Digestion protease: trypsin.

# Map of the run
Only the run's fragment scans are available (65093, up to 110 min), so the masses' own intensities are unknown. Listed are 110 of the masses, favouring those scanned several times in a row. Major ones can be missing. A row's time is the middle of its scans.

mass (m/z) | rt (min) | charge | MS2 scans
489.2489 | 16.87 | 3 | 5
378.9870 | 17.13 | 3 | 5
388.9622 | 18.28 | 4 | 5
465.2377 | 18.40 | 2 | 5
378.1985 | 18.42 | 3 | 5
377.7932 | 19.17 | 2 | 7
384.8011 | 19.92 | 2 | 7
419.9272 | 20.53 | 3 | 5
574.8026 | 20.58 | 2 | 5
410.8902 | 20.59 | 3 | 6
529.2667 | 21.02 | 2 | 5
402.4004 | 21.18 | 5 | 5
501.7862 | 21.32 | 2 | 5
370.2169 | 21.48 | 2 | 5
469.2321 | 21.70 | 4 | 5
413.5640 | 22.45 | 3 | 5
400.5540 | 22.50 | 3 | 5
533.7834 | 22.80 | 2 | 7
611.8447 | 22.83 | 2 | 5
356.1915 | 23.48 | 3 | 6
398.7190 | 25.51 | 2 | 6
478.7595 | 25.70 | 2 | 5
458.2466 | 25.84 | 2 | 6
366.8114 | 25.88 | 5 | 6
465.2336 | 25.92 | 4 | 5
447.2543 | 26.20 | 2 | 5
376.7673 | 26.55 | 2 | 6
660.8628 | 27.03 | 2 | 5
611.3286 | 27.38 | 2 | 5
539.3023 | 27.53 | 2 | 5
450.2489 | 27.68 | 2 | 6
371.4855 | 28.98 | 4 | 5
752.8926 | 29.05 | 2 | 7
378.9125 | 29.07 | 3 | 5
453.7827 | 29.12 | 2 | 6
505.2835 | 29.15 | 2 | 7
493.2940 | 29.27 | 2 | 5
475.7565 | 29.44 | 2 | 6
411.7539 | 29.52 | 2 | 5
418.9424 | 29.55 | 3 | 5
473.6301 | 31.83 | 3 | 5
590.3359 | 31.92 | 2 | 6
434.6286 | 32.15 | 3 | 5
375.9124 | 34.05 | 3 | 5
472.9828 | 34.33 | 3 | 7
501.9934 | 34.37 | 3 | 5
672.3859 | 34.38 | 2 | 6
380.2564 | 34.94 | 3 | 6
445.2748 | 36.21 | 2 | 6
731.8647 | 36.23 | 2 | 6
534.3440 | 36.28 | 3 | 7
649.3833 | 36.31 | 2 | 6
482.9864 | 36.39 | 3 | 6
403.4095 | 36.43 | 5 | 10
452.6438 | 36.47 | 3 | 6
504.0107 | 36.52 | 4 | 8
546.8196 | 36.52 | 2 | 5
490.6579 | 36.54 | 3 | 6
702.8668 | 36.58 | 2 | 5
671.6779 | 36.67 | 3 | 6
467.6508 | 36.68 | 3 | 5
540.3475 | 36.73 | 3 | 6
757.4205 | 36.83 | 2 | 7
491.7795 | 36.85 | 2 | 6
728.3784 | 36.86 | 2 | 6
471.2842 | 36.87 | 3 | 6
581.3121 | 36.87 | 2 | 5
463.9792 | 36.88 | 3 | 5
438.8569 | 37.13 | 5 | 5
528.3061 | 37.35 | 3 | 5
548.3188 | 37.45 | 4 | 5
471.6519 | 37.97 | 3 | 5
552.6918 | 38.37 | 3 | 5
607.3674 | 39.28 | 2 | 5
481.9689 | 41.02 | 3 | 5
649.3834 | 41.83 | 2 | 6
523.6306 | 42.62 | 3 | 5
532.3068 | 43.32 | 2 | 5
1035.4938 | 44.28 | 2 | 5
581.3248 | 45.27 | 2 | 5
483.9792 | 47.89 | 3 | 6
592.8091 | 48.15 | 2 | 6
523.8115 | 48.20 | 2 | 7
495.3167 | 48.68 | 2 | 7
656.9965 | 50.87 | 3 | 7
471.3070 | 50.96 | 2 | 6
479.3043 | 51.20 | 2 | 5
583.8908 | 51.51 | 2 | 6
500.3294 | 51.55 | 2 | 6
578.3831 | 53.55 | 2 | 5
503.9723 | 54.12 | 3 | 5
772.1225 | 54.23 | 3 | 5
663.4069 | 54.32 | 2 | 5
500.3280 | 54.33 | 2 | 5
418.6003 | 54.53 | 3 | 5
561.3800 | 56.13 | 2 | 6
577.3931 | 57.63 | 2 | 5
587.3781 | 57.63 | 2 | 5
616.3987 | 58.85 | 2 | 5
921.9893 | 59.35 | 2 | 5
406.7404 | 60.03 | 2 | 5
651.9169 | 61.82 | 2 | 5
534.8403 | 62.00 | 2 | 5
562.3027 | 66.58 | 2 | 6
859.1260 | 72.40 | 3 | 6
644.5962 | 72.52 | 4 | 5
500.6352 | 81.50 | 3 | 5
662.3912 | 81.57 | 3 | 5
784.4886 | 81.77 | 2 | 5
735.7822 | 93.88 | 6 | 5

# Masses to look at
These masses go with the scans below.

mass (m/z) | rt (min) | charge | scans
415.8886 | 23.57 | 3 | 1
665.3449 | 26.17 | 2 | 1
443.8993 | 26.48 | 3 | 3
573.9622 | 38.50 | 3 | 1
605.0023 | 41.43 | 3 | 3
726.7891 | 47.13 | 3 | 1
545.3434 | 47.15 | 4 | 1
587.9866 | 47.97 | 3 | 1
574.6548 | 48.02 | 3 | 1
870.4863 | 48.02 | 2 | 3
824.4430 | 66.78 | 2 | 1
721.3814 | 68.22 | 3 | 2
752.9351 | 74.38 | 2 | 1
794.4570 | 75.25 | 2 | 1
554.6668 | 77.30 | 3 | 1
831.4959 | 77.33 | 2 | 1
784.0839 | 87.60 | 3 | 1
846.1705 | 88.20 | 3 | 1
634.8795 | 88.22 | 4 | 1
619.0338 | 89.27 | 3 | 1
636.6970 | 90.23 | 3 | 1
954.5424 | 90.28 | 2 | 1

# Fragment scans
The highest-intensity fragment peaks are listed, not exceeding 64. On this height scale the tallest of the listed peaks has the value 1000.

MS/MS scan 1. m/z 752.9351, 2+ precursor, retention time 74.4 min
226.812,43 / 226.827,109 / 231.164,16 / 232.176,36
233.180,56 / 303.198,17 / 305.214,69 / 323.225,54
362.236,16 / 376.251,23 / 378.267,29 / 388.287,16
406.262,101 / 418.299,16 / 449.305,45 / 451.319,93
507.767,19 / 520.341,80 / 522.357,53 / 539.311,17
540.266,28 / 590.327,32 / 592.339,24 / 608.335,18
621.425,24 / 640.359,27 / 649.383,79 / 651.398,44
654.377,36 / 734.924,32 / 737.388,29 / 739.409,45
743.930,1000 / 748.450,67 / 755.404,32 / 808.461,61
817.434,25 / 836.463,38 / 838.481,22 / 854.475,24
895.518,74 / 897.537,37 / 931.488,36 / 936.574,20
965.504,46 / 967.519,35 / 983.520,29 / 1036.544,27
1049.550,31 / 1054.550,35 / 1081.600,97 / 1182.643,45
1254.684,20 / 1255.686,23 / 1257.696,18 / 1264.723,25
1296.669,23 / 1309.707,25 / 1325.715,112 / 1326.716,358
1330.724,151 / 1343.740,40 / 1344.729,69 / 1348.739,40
Interpreted peaks: {"451.32": "y1", "522.36": "y2", "651.40": "y3", "897.54": "y5", "406.26": "b1", "608.34": "b2", "755.40": "b3", "854.48": "b4", "983.52": "b5", "1054.55": "b6", "1081.60": "y6-H2O", "590.33": "b2-H2O", "737.39": "b3-H2O", "836.46": "b4-H2O", "965.50": "b5-H2O", "1036.54": "b6-H2O", "378.27": "a1", "743.93": "precursor-H2O++", "305.21": "cleaved tag"}
Match: (tmtpro)-TW(ox)FVEAK(tmtpro)
Confidence in the match: highly likely

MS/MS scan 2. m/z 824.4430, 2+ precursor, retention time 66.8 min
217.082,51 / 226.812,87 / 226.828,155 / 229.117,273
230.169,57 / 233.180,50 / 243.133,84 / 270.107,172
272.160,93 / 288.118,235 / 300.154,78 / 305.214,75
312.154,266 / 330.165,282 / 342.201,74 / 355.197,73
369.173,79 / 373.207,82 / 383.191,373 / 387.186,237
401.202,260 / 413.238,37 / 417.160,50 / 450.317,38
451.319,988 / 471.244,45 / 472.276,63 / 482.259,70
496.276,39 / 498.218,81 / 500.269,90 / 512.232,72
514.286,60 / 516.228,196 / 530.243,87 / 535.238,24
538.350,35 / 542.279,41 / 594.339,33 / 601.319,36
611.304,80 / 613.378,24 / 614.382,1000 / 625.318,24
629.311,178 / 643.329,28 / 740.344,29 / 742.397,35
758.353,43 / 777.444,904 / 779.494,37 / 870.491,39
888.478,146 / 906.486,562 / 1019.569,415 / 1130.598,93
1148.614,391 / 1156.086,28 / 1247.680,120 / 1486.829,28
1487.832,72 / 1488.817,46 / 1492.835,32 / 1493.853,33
Interpreted peaks: {"451.32": "y1", "614.38": "y2", "777.44": "y3", "906.49": "y4", "1019.57": "y5", "1148.61": "y6", "1247.68": "y7", "229.12": "b2", "330.17": "b3", "401.20": "b4", "500.27": "b5", "629.31": "b6", "742.40": "b7", "888.48": "y4-H2O", "1130.60": "y6-H2O", "312.15": "b3-H2O", "383.19": "b4-H2O", "482.26": "b5-H2O", "611.30": "b6-H2O", "373.21": "a4", "472.28": "a5", "601.32": "a6", "217.08": "internal DT", "243.13": "internal EL", "270.11": "internal DTA-H2O", "272.16": "internal TAV", "288.12": "internal DTA", "300.15": "internal AVE", "342.20": "internal VEL", "387.19": "internal DTAV", "413.24": "internal AVEL", "471.24": "internal VELE", "535.24": "internal ELEY", "305.21": "cleaved tag"}
Match: IDTAVELEYYK(tmtpro)
Confidence in the match: almost certain

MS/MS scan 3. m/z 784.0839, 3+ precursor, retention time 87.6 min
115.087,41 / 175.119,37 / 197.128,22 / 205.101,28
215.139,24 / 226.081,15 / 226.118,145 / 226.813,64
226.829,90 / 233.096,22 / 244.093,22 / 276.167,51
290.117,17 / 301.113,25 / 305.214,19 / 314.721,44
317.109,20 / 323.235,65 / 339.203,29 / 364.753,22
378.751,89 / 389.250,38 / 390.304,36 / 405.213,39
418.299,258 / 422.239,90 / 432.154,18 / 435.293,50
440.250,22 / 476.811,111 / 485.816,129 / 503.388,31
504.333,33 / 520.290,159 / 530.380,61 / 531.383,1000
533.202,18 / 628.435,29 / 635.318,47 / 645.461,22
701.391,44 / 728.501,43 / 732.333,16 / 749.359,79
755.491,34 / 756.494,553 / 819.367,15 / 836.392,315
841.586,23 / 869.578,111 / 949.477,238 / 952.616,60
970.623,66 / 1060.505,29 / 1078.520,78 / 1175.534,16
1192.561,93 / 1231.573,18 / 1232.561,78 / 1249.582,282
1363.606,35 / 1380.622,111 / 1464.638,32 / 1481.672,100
Interpreted peaks: {"175.12": "y1", "276.17": "y2", "389.25": "y3", "520.29": "y4", "635.32": "y5", "749.36": "y6", "836.39": "y7", "949.48": "y8", "1078.52": "y9", "1192.56": "y10", "1249.58": "y11", "1380.62": "y12", "1481.67": "y13", "418.30": "b1", "531.38": "b2", "628.44": "b3", "756.49": "b4", "869.58": "b5", "970.62": "b6", "732.33": "y6-NH3", "819.37": "y7-NH3", "1060.51": "y9-H2O", "1175.53": "y10-NH3", "1231.57": "y11-H2O", "1232.56": "y11-NH3", "1363.61": "y12-NH3", "1464.64": "y13-NH3", "952.62": "b6-H2O", "390.30": "a1", "503.39": "a2", "728.50": "a4", "841.59": "a5", "197.13": "internal IT-H2O", "205.10": "internal TM-CO", "215.14": "internal IT", "226.08": "internal NE-H2O", "226.12": "internal PQ", "233.10": "internal TM", "244.09": "internal NE", "290.12": "internal TMG", "301.11": "internal GNE", "317.11": "internal SND", "339.20": "internal LPQ", "432.15": "internal MGNE", "440.25": "internal PQIT", "305.21": "cleaved tag"}
Match: (tmtpro)-LLPQITMGNELSNDMLTR
Confidence in the match: almost certain

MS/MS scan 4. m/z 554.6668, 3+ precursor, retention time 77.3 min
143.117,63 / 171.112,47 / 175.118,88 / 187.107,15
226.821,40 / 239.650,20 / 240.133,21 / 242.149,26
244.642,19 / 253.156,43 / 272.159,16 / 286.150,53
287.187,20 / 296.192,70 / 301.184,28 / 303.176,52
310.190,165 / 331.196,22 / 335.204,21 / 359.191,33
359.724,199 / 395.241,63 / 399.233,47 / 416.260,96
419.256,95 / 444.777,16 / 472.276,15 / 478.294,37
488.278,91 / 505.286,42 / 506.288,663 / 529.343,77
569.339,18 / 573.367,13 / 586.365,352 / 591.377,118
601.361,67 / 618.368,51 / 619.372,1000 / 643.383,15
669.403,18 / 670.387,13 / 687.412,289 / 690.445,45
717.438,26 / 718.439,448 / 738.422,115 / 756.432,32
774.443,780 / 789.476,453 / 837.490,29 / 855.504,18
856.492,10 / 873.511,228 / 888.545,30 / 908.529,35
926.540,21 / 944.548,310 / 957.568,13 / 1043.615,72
Interpreted peaks: {"175.12": "y1", "303.18": "y2", "416.26": "y3", "529.34": "y4", "586.37": "y5", "687.41": "y6", "774.44": "y7", "873.51": "y8", "944.55": "y9", "1043.62": "y10", "419.26": "b1", "506.29": "b2", "619.37": "b3", "718.44": "b4", "789.48": "b5", "888.55": "b6", "286.15": "y2-NH3", "399.23": "y3-NH3", "569.34": "y5-NH3", "669.40": "y6-H2O", "670.39": "y6-NH3", "335.20": "y6-H2O++", "756.43": "y7-H2O", "855.50": "y8-H2O", "856.49": "y8-NH3", "926.54": "y9-H2O", "488.28": "b2-H2O", "601.36": "b3-H2O", "957.57": "b7-H2O", "478.29": "a2", "591.38": "a3", "690.45": "a4", "143.12": "internal VA-CO", "171.11": "internal VA", "187.11": "internal VS", "242.15": "internal LQ", "272.16": "internal TGL", "359.19": "internal AVST"}
Match: (tmtpro)-NSLVAVSTGLLQR
Confidence in the match: almost certain

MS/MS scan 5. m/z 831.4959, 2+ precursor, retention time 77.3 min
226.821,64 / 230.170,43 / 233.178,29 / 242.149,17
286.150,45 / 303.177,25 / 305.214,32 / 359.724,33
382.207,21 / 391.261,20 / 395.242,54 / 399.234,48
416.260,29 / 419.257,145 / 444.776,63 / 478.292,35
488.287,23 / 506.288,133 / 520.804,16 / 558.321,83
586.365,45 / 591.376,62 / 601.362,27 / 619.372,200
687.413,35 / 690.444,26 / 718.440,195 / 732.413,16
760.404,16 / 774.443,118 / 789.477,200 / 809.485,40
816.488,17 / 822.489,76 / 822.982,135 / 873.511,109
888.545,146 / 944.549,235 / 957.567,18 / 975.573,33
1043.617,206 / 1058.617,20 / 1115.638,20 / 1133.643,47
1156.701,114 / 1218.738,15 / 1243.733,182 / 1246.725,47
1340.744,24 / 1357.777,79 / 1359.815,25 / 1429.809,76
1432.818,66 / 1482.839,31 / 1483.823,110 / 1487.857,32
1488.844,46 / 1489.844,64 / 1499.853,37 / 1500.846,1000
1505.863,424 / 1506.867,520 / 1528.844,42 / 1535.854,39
Same neutral mass as scan 4, in a different charge state and at about the same time. The peaks in common include scan 4's y2, y3, y5, y6, y7, y8, y9 and y10.
Interpreted peaks: {"303.18": "y2", "416.26": "y3", "586.37": "y5", "687.41": "y6", "774.44": "y7", "873.51": "y8", "944.55": "y9", "1043.62": "y10", "1156.70": "y11", "1243.73": "y12", "419.26": "b1", "506.29": "b2", "619.37": "b3", "718.44": "b4", "789.48": "b5", "888.55": "b6", "975.57": "b7", "1133.64": "b9", "1246.73": "b10", "1359.82": "b11", "1487.86": "b12", "286.15": "y2-NH3", "399.23": "y3-NH3", "601.36": "b3-H2O", "957.57": "b7-H2O", "1058.62": "b8-H2O", "1115.64": "b9-H2O", "391.26": "a1", "478.29": "a2", "591.38": "a3", "690.44": "a4", "1218.74": "a10", "822.49": "precursor-H2O++", "822.98": "precursor-NH3++", "242.15": "internal LQ", "305.21": "cleaved tag"}
Match: (tmtpro)-NSLVAVSTGLLQR
Confidence in the match: almost certain

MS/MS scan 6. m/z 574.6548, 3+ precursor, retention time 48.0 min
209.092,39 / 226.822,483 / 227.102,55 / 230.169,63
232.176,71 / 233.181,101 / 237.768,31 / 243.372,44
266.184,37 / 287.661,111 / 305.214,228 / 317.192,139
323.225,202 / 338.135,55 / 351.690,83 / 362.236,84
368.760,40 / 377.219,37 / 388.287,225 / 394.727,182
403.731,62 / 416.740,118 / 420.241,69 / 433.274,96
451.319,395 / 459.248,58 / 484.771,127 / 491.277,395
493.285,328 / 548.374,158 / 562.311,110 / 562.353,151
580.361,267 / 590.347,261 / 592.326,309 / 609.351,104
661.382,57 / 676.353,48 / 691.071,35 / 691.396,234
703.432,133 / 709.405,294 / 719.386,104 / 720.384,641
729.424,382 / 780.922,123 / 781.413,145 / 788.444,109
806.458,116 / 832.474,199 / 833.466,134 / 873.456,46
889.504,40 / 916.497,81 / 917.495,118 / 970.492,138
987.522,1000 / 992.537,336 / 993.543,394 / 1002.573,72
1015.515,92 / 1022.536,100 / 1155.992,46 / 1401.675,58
Interpreted peaks: {"451.32": "y1", "580.36": "y2", "709.41": "y3", "806.46": "y4", "403.73": "y4++", "1002.57": "y6", "362.24": "b1", "491.28": "b2", "592.33": "b3", "720.38": "b4", "833.47": "b5", "916.50": "b6", "562.35": "y2-H2O", "691.40": "y3-H2O", "788.44": "y4-H2O", "394.73": "y4-H2O++", "305.21": "cleaved tag"}
Match: (tmtpro)-GETQLT(-h2o)PEEK(tmtpro)
Confidence in the match: highly likely

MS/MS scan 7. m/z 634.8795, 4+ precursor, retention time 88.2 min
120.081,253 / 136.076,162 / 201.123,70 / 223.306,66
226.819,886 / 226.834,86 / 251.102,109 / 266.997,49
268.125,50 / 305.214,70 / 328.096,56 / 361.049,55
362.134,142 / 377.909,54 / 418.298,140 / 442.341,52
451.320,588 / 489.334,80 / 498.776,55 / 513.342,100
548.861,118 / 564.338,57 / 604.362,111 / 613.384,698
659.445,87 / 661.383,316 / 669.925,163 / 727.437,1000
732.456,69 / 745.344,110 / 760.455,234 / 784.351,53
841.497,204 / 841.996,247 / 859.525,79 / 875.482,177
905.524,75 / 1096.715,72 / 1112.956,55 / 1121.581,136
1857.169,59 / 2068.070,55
Interpreted peaks: {"451.32": "y1", "418.30": "b1", "513.34": "b7++", "1096.72": "b8", "548.86": "b8++", "613.38": "b9++", "669.93": "b10++", "727.44": "b11++", "841.50": "b13++", "905.52": "b14++", "875.48": "y13-NH3++", "136.08": "Y immonium", "305.21": "cleaved tag", "842.00": "b13++ isotope"}
Match: (tmtpro)-IRVPAALAELDLDQLYK(tmtpro)
Confidence in the match: almost certain

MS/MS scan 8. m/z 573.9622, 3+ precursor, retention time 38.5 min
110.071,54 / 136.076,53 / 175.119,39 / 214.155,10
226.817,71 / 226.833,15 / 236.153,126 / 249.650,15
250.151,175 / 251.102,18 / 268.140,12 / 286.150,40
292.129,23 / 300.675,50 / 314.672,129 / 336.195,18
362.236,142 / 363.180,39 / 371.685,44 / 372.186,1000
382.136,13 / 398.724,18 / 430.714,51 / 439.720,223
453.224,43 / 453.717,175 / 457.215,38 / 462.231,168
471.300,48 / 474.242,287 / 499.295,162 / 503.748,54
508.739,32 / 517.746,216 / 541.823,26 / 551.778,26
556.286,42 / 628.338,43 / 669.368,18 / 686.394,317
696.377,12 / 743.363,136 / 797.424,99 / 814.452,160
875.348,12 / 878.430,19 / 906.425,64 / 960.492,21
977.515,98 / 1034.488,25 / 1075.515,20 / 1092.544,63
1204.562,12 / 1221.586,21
Interpreted peaks: {"175.12": "y1", "474.24": "y4", "686.39": "y6", "814.45": "y7", "977.52": "y8", "1092.54": "y9", "1221.59": "y10", "362.24": "b1", "499.30": "b2", "250.15": "b2++", "628.34": "b3", "314.67": "b3++", "743.36": "b4", "372.19": "b4++", "906.43": "b5", "453.72": "b5++", "1034.49": "b6", "517.75": "b6++", "286.15": "y2-NH3", "457.22": "y4-NH3", "556.29": "y5-NH3", "669.37": "y6-NH3", "797.42": "y7-NH3", "960.49": "y8-NH3", "1075.52": "y9-NH3", "1204.56": "y10-NH3", "363.18": "b4-H2O++", "508.74": "b6-H2O++", "471.30": "a2", "878.43": "a5", "292.13": "internal YQ", "382.14": "internal HED", "110.07": "H immonium", "136.08": "Y immonium"}
Match: (tmtpro)-GHEDYQIVGNQR
Confidence in the match: almost certain

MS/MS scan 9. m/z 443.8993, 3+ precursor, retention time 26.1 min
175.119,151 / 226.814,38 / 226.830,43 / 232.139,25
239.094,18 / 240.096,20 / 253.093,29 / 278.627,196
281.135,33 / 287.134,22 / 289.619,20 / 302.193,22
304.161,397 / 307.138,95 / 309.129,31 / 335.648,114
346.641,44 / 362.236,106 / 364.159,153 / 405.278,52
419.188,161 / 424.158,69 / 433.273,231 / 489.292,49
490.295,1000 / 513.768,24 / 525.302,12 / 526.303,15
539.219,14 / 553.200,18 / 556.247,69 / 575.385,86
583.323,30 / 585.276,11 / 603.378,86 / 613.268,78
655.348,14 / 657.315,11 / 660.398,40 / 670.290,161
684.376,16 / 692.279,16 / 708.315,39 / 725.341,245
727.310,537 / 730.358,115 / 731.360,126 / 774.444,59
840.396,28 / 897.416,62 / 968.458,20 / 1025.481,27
Interpreted peaks: {"175.12": "y1", "304.16": "y2", "419.19": "y3", "556.25": "y4", "278.63": "y4++", "613.27": "y5", "307.14": "y5++", "670.29": "y6", "335.65": "y6++", "727.31": "y7", "364.16": "y7++", "840.40": "y8", "897.42": "y9", "968.46": "y10", "362.24": "b1", "433.27": "b2", "490.30": "b3", "603.38": "b4", "660.40": "b5", "774.44": "b7", "513.77": "b9++", "287.13": "y2-NH3", "539.22": "y4-NH3", "405.28": "a2", "575.39": "a4", "253.09": "internal HD", "309.13": "internal GGGH"}
Match: (tmtpro)-GAGLGGGHDER
Confidence in the match: almost certain

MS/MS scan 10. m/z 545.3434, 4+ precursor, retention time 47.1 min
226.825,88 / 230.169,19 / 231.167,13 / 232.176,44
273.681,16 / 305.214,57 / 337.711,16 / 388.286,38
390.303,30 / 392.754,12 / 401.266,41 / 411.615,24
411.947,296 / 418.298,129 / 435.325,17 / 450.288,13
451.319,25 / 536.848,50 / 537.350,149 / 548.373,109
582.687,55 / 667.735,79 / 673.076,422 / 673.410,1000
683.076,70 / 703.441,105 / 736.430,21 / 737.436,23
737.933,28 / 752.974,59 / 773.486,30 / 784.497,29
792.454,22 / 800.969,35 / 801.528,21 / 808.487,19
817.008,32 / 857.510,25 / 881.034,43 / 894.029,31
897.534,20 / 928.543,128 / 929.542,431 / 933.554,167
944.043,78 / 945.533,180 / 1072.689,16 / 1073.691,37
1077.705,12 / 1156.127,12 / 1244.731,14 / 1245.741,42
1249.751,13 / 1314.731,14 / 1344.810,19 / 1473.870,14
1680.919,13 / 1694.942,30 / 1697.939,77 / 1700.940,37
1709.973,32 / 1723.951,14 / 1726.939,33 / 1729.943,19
Interpreted peaks: {"451.32": "y1", "548.37": "y2", "801.53": "y4", "401.27": "y4++", "411.95": "y5+++", "450.29": "y6+++", "703.44": "y7++", "752.97": "y8++", "817.01": "y9++", "881.03": "y10++", "418.30": "b1", "773.49": "b4", "945.53": "b6", "784.50": "y4-NH3", "392.75": "y4-NH3++", "808.49": "y9-NH3++", "390.30": "a1", "305.21": "cleaved tag"}
Match: (tmtpro)-LQQVGDK(tmtpro)PRPK(tmtpro)
Confidence in the match: almost certain

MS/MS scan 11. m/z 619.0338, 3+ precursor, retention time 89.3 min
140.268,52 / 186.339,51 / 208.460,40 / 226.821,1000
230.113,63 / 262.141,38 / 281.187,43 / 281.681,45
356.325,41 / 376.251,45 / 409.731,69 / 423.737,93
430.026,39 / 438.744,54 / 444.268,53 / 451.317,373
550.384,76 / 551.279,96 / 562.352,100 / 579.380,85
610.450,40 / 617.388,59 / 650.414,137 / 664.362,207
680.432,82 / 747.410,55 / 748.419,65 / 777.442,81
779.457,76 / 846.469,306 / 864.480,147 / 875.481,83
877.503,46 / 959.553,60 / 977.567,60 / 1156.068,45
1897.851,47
Interpreted peaks: {"451.32": "y1", "579.38": "y2", "650.41": "y3", "779.46": "y4", "551.28": "b2", "664.36": "b3", "777.44": "b4", "864.48": "b5", "977.57": "b6", "562.35": "y2-NH3", "281.68": "y2-NH3++", "846.47": "b5-H2O", "959.55": "b6-H2O"}
Match: (tmtpro)-MDLLSLVEAQK(tmtpro)
Confidence in the match: almost certain

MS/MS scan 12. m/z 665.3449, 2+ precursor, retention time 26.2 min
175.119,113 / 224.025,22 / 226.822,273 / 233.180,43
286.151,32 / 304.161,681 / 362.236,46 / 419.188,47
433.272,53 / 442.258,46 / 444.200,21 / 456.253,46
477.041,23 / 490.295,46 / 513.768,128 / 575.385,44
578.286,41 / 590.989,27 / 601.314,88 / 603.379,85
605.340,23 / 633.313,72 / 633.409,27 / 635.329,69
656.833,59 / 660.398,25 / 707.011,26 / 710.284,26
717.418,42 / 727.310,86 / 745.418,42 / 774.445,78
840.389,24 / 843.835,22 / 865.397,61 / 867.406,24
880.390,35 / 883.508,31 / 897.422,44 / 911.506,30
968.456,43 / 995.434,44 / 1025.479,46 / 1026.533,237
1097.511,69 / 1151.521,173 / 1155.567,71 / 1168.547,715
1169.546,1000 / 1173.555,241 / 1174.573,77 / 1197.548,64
The same neutral mass as scan 9, at another charge and at about the same time. The peaks in common include scan 9's b9++, y1, y2, y3, y7, y8, y9 and y10.
Interpreted peaks: {"175.12": "y1", "304.16": "y2", "419.19": "y3", "727.31": "y7", "840.39": "y8", "897.42": "y9", "968.46": "y10", "362.24": "b1", "433.27": "b2", "490.30": "b3", "603.38": "b4", "660.40": "b5", "717.42": "b6", "774.45": "b7", "911.51": "b8", "456.25": "b8++", "1026.53": "b9", "513.77": "b9++", "1155.57": "b10", "578.29": "b10++", "286.15": "y2-H2O", "710.28": "y7-NH3", "880.39": "y9-NH3", "575.39": "a4", "883.51": "a8", "656.83": "precursor-NH3++"}
Match: (tmtpro)-GAGLGGGHDER
Confidence in the match: almost certain

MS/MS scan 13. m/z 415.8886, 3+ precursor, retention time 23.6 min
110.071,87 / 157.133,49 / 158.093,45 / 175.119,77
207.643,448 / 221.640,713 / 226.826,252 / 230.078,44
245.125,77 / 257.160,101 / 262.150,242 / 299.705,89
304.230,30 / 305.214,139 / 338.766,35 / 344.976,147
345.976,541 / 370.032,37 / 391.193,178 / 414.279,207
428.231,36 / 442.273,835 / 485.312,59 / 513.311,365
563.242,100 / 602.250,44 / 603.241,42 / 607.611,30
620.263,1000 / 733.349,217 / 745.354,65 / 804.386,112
Interpreted peaks: {"175.12": "y1", "262.15": "y2", "391.19": "y3", "563.24": "y5", "620.26": "y6", "733.35": "y7", "804.39": "y8", "442.27": "b1", "221.64": "b1++", "513.31": "b2", "257.16": "b2++", "428.23": "b6++", "158.09": "y1-NH3", "245.13": "y2-NH3", "602.25": "y6-H2O", "603.24": "y6-NH3", "414.28": "a1", "485.31": "a2", "230.08": "internal GGD", "110.07": "H immonium", "305.21": "cleaved tag"}
Match: (tmtpro)-HAIGGDESR
Confidence in the match: almost certain

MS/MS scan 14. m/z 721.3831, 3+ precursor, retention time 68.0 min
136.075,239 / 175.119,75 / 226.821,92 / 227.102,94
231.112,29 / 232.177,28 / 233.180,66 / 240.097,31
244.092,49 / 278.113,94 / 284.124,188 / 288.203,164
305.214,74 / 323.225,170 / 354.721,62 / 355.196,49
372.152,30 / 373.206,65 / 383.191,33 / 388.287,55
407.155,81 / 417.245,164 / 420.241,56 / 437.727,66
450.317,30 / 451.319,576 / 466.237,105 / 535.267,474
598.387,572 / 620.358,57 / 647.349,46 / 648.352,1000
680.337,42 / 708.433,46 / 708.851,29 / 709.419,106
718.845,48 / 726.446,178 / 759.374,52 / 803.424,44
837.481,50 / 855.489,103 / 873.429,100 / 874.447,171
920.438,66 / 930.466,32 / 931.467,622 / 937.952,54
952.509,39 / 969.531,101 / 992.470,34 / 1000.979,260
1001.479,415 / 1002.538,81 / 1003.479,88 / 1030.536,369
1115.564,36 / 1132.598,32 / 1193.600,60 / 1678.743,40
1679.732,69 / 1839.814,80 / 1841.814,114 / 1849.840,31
Interpreted peaks: {"451.32": "y1", "598.39": "y2", "726.45": "y3", "855.49": "y4", "969.53": "y5", "1132.60": "y6", "420.24": "b1", "535.27": "b2", "648.35": "b3", "874.45": "b5", "931.47": "b6", "1030.54": "b7", "1193.60": "b8", "708.43": "y3-H2O", "709.42": "y3-NH3", "837.48": "y4-H2O", "952.51": "y5-NH3", "1115.56": "y6-NH3", "620.36": "a3", "1002.54": "a7", "227.10": "internal PE", "244.09": "internal NE", "278.11": "internal YN", "284.12": "internal PEG", "372.15": "internal NEQ", "383.19": "internal PEGV", "407.16": "internal YNE", "136.08": "Y immonium", "305.21": "cleaved tag"}
Match: (tmtpro)-DDLPEGVYNEQFK(tmtpro)
Confidence in the match: almost certain

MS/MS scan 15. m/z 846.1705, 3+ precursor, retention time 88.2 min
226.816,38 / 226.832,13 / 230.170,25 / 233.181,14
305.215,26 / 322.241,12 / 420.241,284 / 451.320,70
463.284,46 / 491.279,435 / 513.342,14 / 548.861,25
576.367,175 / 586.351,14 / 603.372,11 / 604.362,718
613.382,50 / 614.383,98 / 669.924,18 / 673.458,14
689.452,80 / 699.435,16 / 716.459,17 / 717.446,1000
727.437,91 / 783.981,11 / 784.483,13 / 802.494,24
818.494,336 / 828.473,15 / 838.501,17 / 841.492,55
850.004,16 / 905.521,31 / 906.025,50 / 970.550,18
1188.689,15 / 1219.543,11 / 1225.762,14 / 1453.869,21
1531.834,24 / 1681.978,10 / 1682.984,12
Same neutral mass as scan 7, in a different charge state and at about the same time. Recurring here: that scan's b7++, b8++, b9++, b10++, b11++, b13++, b14++ and y1.
Interpreted peaks: {"451.32": "y1", "614.38": "y2", "970.55": "y5", "513.34": "b7++", "548.86": "b8++", "1225.76": "b9", "613.38": "b9++", "669.92": "b10++", "1453.87": "b11", "727.44": "b11++", "783.98": "b12++", "1681.98": "b13", "841.49": "b13++", "905.52": "b14++", "838.50": "y4-NH3", "305.22": "cleaved tag", "784.48": "b12++ isotope", "906.03": "b14++ isotope", "1682.98": "b13 isotope"}
Match: (tmtpro)-IRVPAALAELDLDQLYK(tmtpro)
Confidence in the match: highly likely

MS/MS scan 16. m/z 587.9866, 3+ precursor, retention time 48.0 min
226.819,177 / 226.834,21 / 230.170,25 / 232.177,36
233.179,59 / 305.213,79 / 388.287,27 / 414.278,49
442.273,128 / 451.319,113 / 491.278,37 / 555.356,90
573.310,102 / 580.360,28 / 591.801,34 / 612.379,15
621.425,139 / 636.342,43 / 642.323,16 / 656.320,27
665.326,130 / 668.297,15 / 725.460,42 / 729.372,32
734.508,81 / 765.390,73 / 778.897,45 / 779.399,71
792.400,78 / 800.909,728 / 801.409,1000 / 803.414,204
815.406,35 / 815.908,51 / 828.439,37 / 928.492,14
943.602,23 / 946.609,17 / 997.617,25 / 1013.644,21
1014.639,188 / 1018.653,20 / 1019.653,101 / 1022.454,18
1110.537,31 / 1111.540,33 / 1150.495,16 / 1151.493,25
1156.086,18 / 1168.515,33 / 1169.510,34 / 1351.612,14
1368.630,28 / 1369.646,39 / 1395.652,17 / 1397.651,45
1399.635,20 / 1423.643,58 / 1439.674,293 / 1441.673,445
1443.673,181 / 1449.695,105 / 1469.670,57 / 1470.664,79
Interpreted peaks: none made
Match: unknown

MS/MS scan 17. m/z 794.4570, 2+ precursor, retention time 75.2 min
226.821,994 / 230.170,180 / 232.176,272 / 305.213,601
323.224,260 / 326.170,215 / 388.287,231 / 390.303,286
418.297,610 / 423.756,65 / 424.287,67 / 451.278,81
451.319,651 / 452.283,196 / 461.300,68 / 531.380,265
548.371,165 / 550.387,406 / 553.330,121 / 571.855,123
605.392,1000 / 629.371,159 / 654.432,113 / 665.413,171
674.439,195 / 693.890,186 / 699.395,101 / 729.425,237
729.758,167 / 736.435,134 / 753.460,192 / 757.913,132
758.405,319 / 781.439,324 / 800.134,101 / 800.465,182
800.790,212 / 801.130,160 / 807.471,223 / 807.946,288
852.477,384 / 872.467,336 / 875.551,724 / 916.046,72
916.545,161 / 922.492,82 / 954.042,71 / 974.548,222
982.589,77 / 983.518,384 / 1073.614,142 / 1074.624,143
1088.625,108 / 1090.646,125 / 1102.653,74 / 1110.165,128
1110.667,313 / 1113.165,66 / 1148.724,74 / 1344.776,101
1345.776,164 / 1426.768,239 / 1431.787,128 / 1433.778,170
Interpreted peaks: {"451.32": "y1", "605.39": "y3", "736.44": "y4", "807.47": "y5", "922.49": "y6", "452.28": "b1", "553.33": "b2", "781.44": "b4", "852.48": "b5", "983.52": "b6", "424.29": "a1", "305.21": "cleaved tag"}
Match: (tmtpro)-FTLDAMPGK(tmtpro)
Confidence in the match: almost certain

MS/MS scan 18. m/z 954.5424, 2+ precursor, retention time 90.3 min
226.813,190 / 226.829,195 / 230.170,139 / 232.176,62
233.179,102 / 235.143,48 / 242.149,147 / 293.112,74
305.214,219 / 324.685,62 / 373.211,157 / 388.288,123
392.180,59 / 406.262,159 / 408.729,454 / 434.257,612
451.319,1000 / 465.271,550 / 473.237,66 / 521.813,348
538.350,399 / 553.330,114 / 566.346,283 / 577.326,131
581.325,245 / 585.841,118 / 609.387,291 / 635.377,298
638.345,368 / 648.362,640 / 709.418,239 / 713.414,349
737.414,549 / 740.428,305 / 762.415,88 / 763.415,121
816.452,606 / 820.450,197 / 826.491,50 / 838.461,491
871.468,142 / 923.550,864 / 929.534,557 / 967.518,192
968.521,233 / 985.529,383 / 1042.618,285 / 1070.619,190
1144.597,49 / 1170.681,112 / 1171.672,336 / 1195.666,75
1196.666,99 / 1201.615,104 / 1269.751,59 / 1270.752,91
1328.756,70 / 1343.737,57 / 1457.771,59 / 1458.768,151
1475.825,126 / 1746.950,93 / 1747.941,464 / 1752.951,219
Interpreted peaks: {"451.32": "y1", "566.35": "y2", "713.41": "y3", "826.49": "y4", "923.55": "y5", "1070.62": "y6", "1171.67": "y7", "434.26": "b1", "581.33": "b2", "638.35": "b3", "737.41": "b4", "838.46": "b5", "985.53": "b6", "1195.67": "b8", "1457.77": "b10", "577.33": "y7-H2O++", "820.45": "b5-H2O", "967.52": "b6-H2O", "406.26": "a1", "553.33": "a2", "709.42": "a4", "473.24": "internal PLFD", "305.21": "cleaved tag", "968.52": "b6-H2O isotope", "1196.67": "b8 isotope"}
Match: (tmtpro)-EFGVTFPLFDK(tmtpro)
Confidence in the match: almost certain
Probably co-isolated: (tmtpro)-TGNAPAILQVYEVGTATMMASK(tmtpro) (3+), giving y2 538.35, y3 609.39, b4 648.36, y4 740.43, b6 816.45, y5 871.47, b7 929.53, b8 1042.62, y8 1144.60, b9 1170.68, y9 1201.62, b10 1269.75

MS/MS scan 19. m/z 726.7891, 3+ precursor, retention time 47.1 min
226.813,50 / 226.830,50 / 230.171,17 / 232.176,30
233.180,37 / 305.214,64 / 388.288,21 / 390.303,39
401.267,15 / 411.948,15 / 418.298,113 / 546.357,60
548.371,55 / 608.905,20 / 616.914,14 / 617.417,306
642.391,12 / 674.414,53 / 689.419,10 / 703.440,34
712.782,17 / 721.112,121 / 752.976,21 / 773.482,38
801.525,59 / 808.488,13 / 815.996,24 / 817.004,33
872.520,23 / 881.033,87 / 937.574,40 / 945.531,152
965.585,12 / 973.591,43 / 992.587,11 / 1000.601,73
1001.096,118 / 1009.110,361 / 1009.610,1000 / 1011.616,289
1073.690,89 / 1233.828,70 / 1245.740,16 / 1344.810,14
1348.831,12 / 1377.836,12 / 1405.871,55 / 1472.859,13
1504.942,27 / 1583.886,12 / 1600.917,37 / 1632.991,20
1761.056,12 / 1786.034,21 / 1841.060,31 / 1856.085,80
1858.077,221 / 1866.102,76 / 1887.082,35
The same neutral mass as scan 10, at another charge and at about the same time. Shared peaks include that scan's b6, y2, y4, y4++, y7++, y8++, y9++ and y10++.
Interpreted peaks: {"548.37": "y2", "801.53": "y4", "401.27": "y4++", "1233.83": "y5", "617.42": "y5++", "1405.87": "y7", "703.44": "y7++", "1504.94": "y8", "752.98": "y8++", "1632.99": "y9", "817.00": "y9++", "1761.06": "y10", "881.03": "y10++", "418.30": "b1", "546.36": "b2", "674.41": "b3", "773.48": "b4", "945.53": "b6", "1377.84": "b7", "689.42": "b7++", "816.00": "b9++", "608.91": "y5-NH3++", "808.49": "y9-NH3++", "872.52": "y10-NH3++", "390.30": "a1", "721.11": "precursor-NH3+++", "305.21": "cleaved tag"}
Match: (tmtpro)-LQQVGDK(tmtpro)PRPK(tmtpro)
Confidence in the match: almost certain

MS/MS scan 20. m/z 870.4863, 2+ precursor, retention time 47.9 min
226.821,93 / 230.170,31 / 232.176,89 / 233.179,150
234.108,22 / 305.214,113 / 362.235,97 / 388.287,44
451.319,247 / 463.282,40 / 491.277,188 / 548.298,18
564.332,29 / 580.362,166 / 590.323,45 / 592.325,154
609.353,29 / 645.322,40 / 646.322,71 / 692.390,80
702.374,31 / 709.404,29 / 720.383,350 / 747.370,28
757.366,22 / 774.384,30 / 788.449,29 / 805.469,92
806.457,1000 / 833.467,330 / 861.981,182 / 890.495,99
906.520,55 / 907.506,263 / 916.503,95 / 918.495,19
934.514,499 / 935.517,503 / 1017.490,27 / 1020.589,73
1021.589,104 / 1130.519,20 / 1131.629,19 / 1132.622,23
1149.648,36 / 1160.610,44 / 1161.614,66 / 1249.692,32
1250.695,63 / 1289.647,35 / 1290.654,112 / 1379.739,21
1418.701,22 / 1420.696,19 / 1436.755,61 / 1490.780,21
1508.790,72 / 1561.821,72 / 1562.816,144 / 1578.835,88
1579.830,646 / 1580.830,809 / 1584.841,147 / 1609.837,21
Relative to scan 6, the neutral mass is about 18.02 Da heavier. Shared peaks include that scan's b2, b3, b4, b5, y1, y2, y3 and y4. Moved by the same mass: that scan's b6 to 934.51, y6 to 1020.59.
Interpreted peaks: {"451.32": "y1", "580.36": "y2", "709.40": "y3", "806.46": "y4", "907.51": "y5", "1020.59": "y6", "1249.69": "y8", "362.24": "b1", "491.28": "b2", "592.33": "b3", "720.38": "b4", "833.47": "b5", "934.51": "b6", "1160.61": "b8", "1289.65": "b9", "788.45": "y4-H2O", "1131.63": "y7-NH3", "702.37": "b4-H2O", "916.50": "b6-H2O", "463.28": "a2", "564.33": "a3", "692.39": "a4", "805.47": "a5", "906.52": "a6", "1132.62": "a8", "305.21": "cleaved tag", "935.52": "b6 isotope"}
Match: (tmtpro)-GETQLTPEEK(tmtpro)
Confidence in the match: almost certain

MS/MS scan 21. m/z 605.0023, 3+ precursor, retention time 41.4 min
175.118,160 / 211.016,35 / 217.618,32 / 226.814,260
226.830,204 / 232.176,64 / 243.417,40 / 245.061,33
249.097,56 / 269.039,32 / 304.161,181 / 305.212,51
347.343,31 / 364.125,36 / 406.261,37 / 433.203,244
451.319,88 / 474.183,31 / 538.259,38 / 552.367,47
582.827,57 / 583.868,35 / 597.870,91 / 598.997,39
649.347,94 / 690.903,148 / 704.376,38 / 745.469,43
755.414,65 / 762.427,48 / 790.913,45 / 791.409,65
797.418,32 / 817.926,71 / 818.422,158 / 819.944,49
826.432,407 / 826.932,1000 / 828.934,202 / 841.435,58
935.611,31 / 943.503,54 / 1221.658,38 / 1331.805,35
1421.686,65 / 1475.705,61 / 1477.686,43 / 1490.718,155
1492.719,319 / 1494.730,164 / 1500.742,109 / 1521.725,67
Interpreted peaks: {"175.12": "y1", "304.16": "y2", "433.20": "y3", "582.83": "y7++", "704.38": "y9++", "406.26": "b1", "649.35": "b3", "762.43": "b4", "597.87": "b5++", "690.90": "b7++", "755.41": "b8++", "819.94": "b9++", "599.00": "precursor-H2O+++", "305.21": "cleaved tag"}
Match: (tmtpro)-TNELK(tmtpro)ADEER
Confidence in the match: almost certain

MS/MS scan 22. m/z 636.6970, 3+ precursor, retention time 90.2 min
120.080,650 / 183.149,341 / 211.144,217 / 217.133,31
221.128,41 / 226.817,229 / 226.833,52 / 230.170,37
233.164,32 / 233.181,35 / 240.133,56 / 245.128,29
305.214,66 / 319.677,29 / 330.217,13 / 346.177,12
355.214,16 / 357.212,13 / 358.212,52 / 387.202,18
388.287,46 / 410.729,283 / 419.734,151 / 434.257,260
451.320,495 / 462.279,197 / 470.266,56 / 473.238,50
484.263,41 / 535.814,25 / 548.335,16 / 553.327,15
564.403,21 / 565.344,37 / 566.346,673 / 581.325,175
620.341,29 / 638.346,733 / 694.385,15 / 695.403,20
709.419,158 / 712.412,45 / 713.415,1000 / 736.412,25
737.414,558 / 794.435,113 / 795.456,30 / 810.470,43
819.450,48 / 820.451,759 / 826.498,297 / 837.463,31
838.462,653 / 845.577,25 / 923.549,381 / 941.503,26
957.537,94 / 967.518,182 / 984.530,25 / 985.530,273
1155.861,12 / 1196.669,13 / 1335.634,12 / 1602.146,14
The same neutral mass as scan 18, at another charge and at about the same time. The peaks in common include scan 18's b4, b5, b6, y1, y2, y3, y4 and y5.
Interpreted peaks: {"451.32": "y1", "566.35": "y2", "713.42": "y3", "357.21": "y3++", "826.50": "y4", "923.55": "y5", "462.28": "y5++", "535.81": "y6++", "434.26": "b1", "581.33": "b2", "638.35": "b3", "737.41": "b4", "838.46": "b5", "985.53": "b6", "548.34": "y2-H2O", "695.40": "y3-H2O", "620.34": "b3-H2O", "820.45": "b5-H2O", "967.52": "b6-H2O", "553.33": "a2", "709.42": "a4", "810.47": "a5", "957.54": "a6", "183.15": "internal PL-CO", "211.14": "internal PL", "217.13": "internal FP-CO", "245.13": "internal FP", "346.18": "internal TFP", "358.21": "internal FPL", "473.24": "internal PLFD", "120.08": "F immonium", "305.21": "cleaved tag"}
Match: (tmtpro)-EFGVTFPLFDK(tmtpro)
Confidence in the match: almost certain

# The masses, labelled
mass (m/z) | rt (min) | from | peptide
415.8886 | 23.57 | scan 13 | (tmtpro)-HAIGGDESR
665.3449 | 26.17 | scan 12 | (tmtpro)-GAGLGGGHDER
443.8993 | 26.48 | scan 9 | (tmtpro)-GAGLGGGHDER
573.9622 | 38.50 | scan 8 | (tmtpro)-GHEDYQIVGNQR
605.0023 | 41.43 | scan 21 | (tmtpro)-TNELK(tmtpro)ADEER
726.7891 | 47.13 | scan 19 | (tmtpro)-LQQVGDK(tmtpro)PRPK(tmtpro)
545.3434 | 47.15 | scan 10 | (tmtpro)-LQQVGDK(tmtpro)PRPK(tmtpro)
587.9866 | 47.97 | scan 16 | unassigned
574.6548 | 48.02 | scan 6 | (tmtpro)-GETQLT(-h2o)PEEK(tmtpro)
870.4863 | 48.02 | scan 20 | (tmtpro)-GETQLTPEEK(tmtpro)
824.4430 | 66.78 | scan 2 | IDTAVELEYYK(tmtpro)
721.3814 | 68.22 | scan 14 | (tmtpro)-DDLPEGVYNEQFK(tmtpro)
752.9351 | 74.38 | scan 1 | (tmtpro)-TW(ox)FVEAK(tmtpro)
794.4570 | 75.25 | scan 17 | (tmtpro)-FTLDAMPGK(tmtpro)
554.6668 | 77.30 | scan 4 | (tmtpro)-NSLVAVSTGLLQR
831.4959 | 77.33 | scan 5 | (tmtpro)-NSLVAVSTGLLQR
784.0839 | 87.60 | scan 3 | (tmtpro)-LLPQITMGNELSNDMLTR
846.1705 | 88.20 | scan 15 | (tmtpro)-IRVPAALAELDLDQLYK(tmtpro)
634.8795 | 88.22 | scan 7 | (tmtpro)-IRVPAALAELDLDQLYK(tmtpro)
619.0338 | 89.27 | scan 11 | (tmtpro)-MDLLSLVEAQK(tmtpro)
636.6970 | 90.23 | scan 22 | (tmtpro)-EFGVTFPLFDK(tmtpro)
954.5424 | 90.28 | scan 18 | (tmtpro)-EFGVTFPLFDK(tmtpro)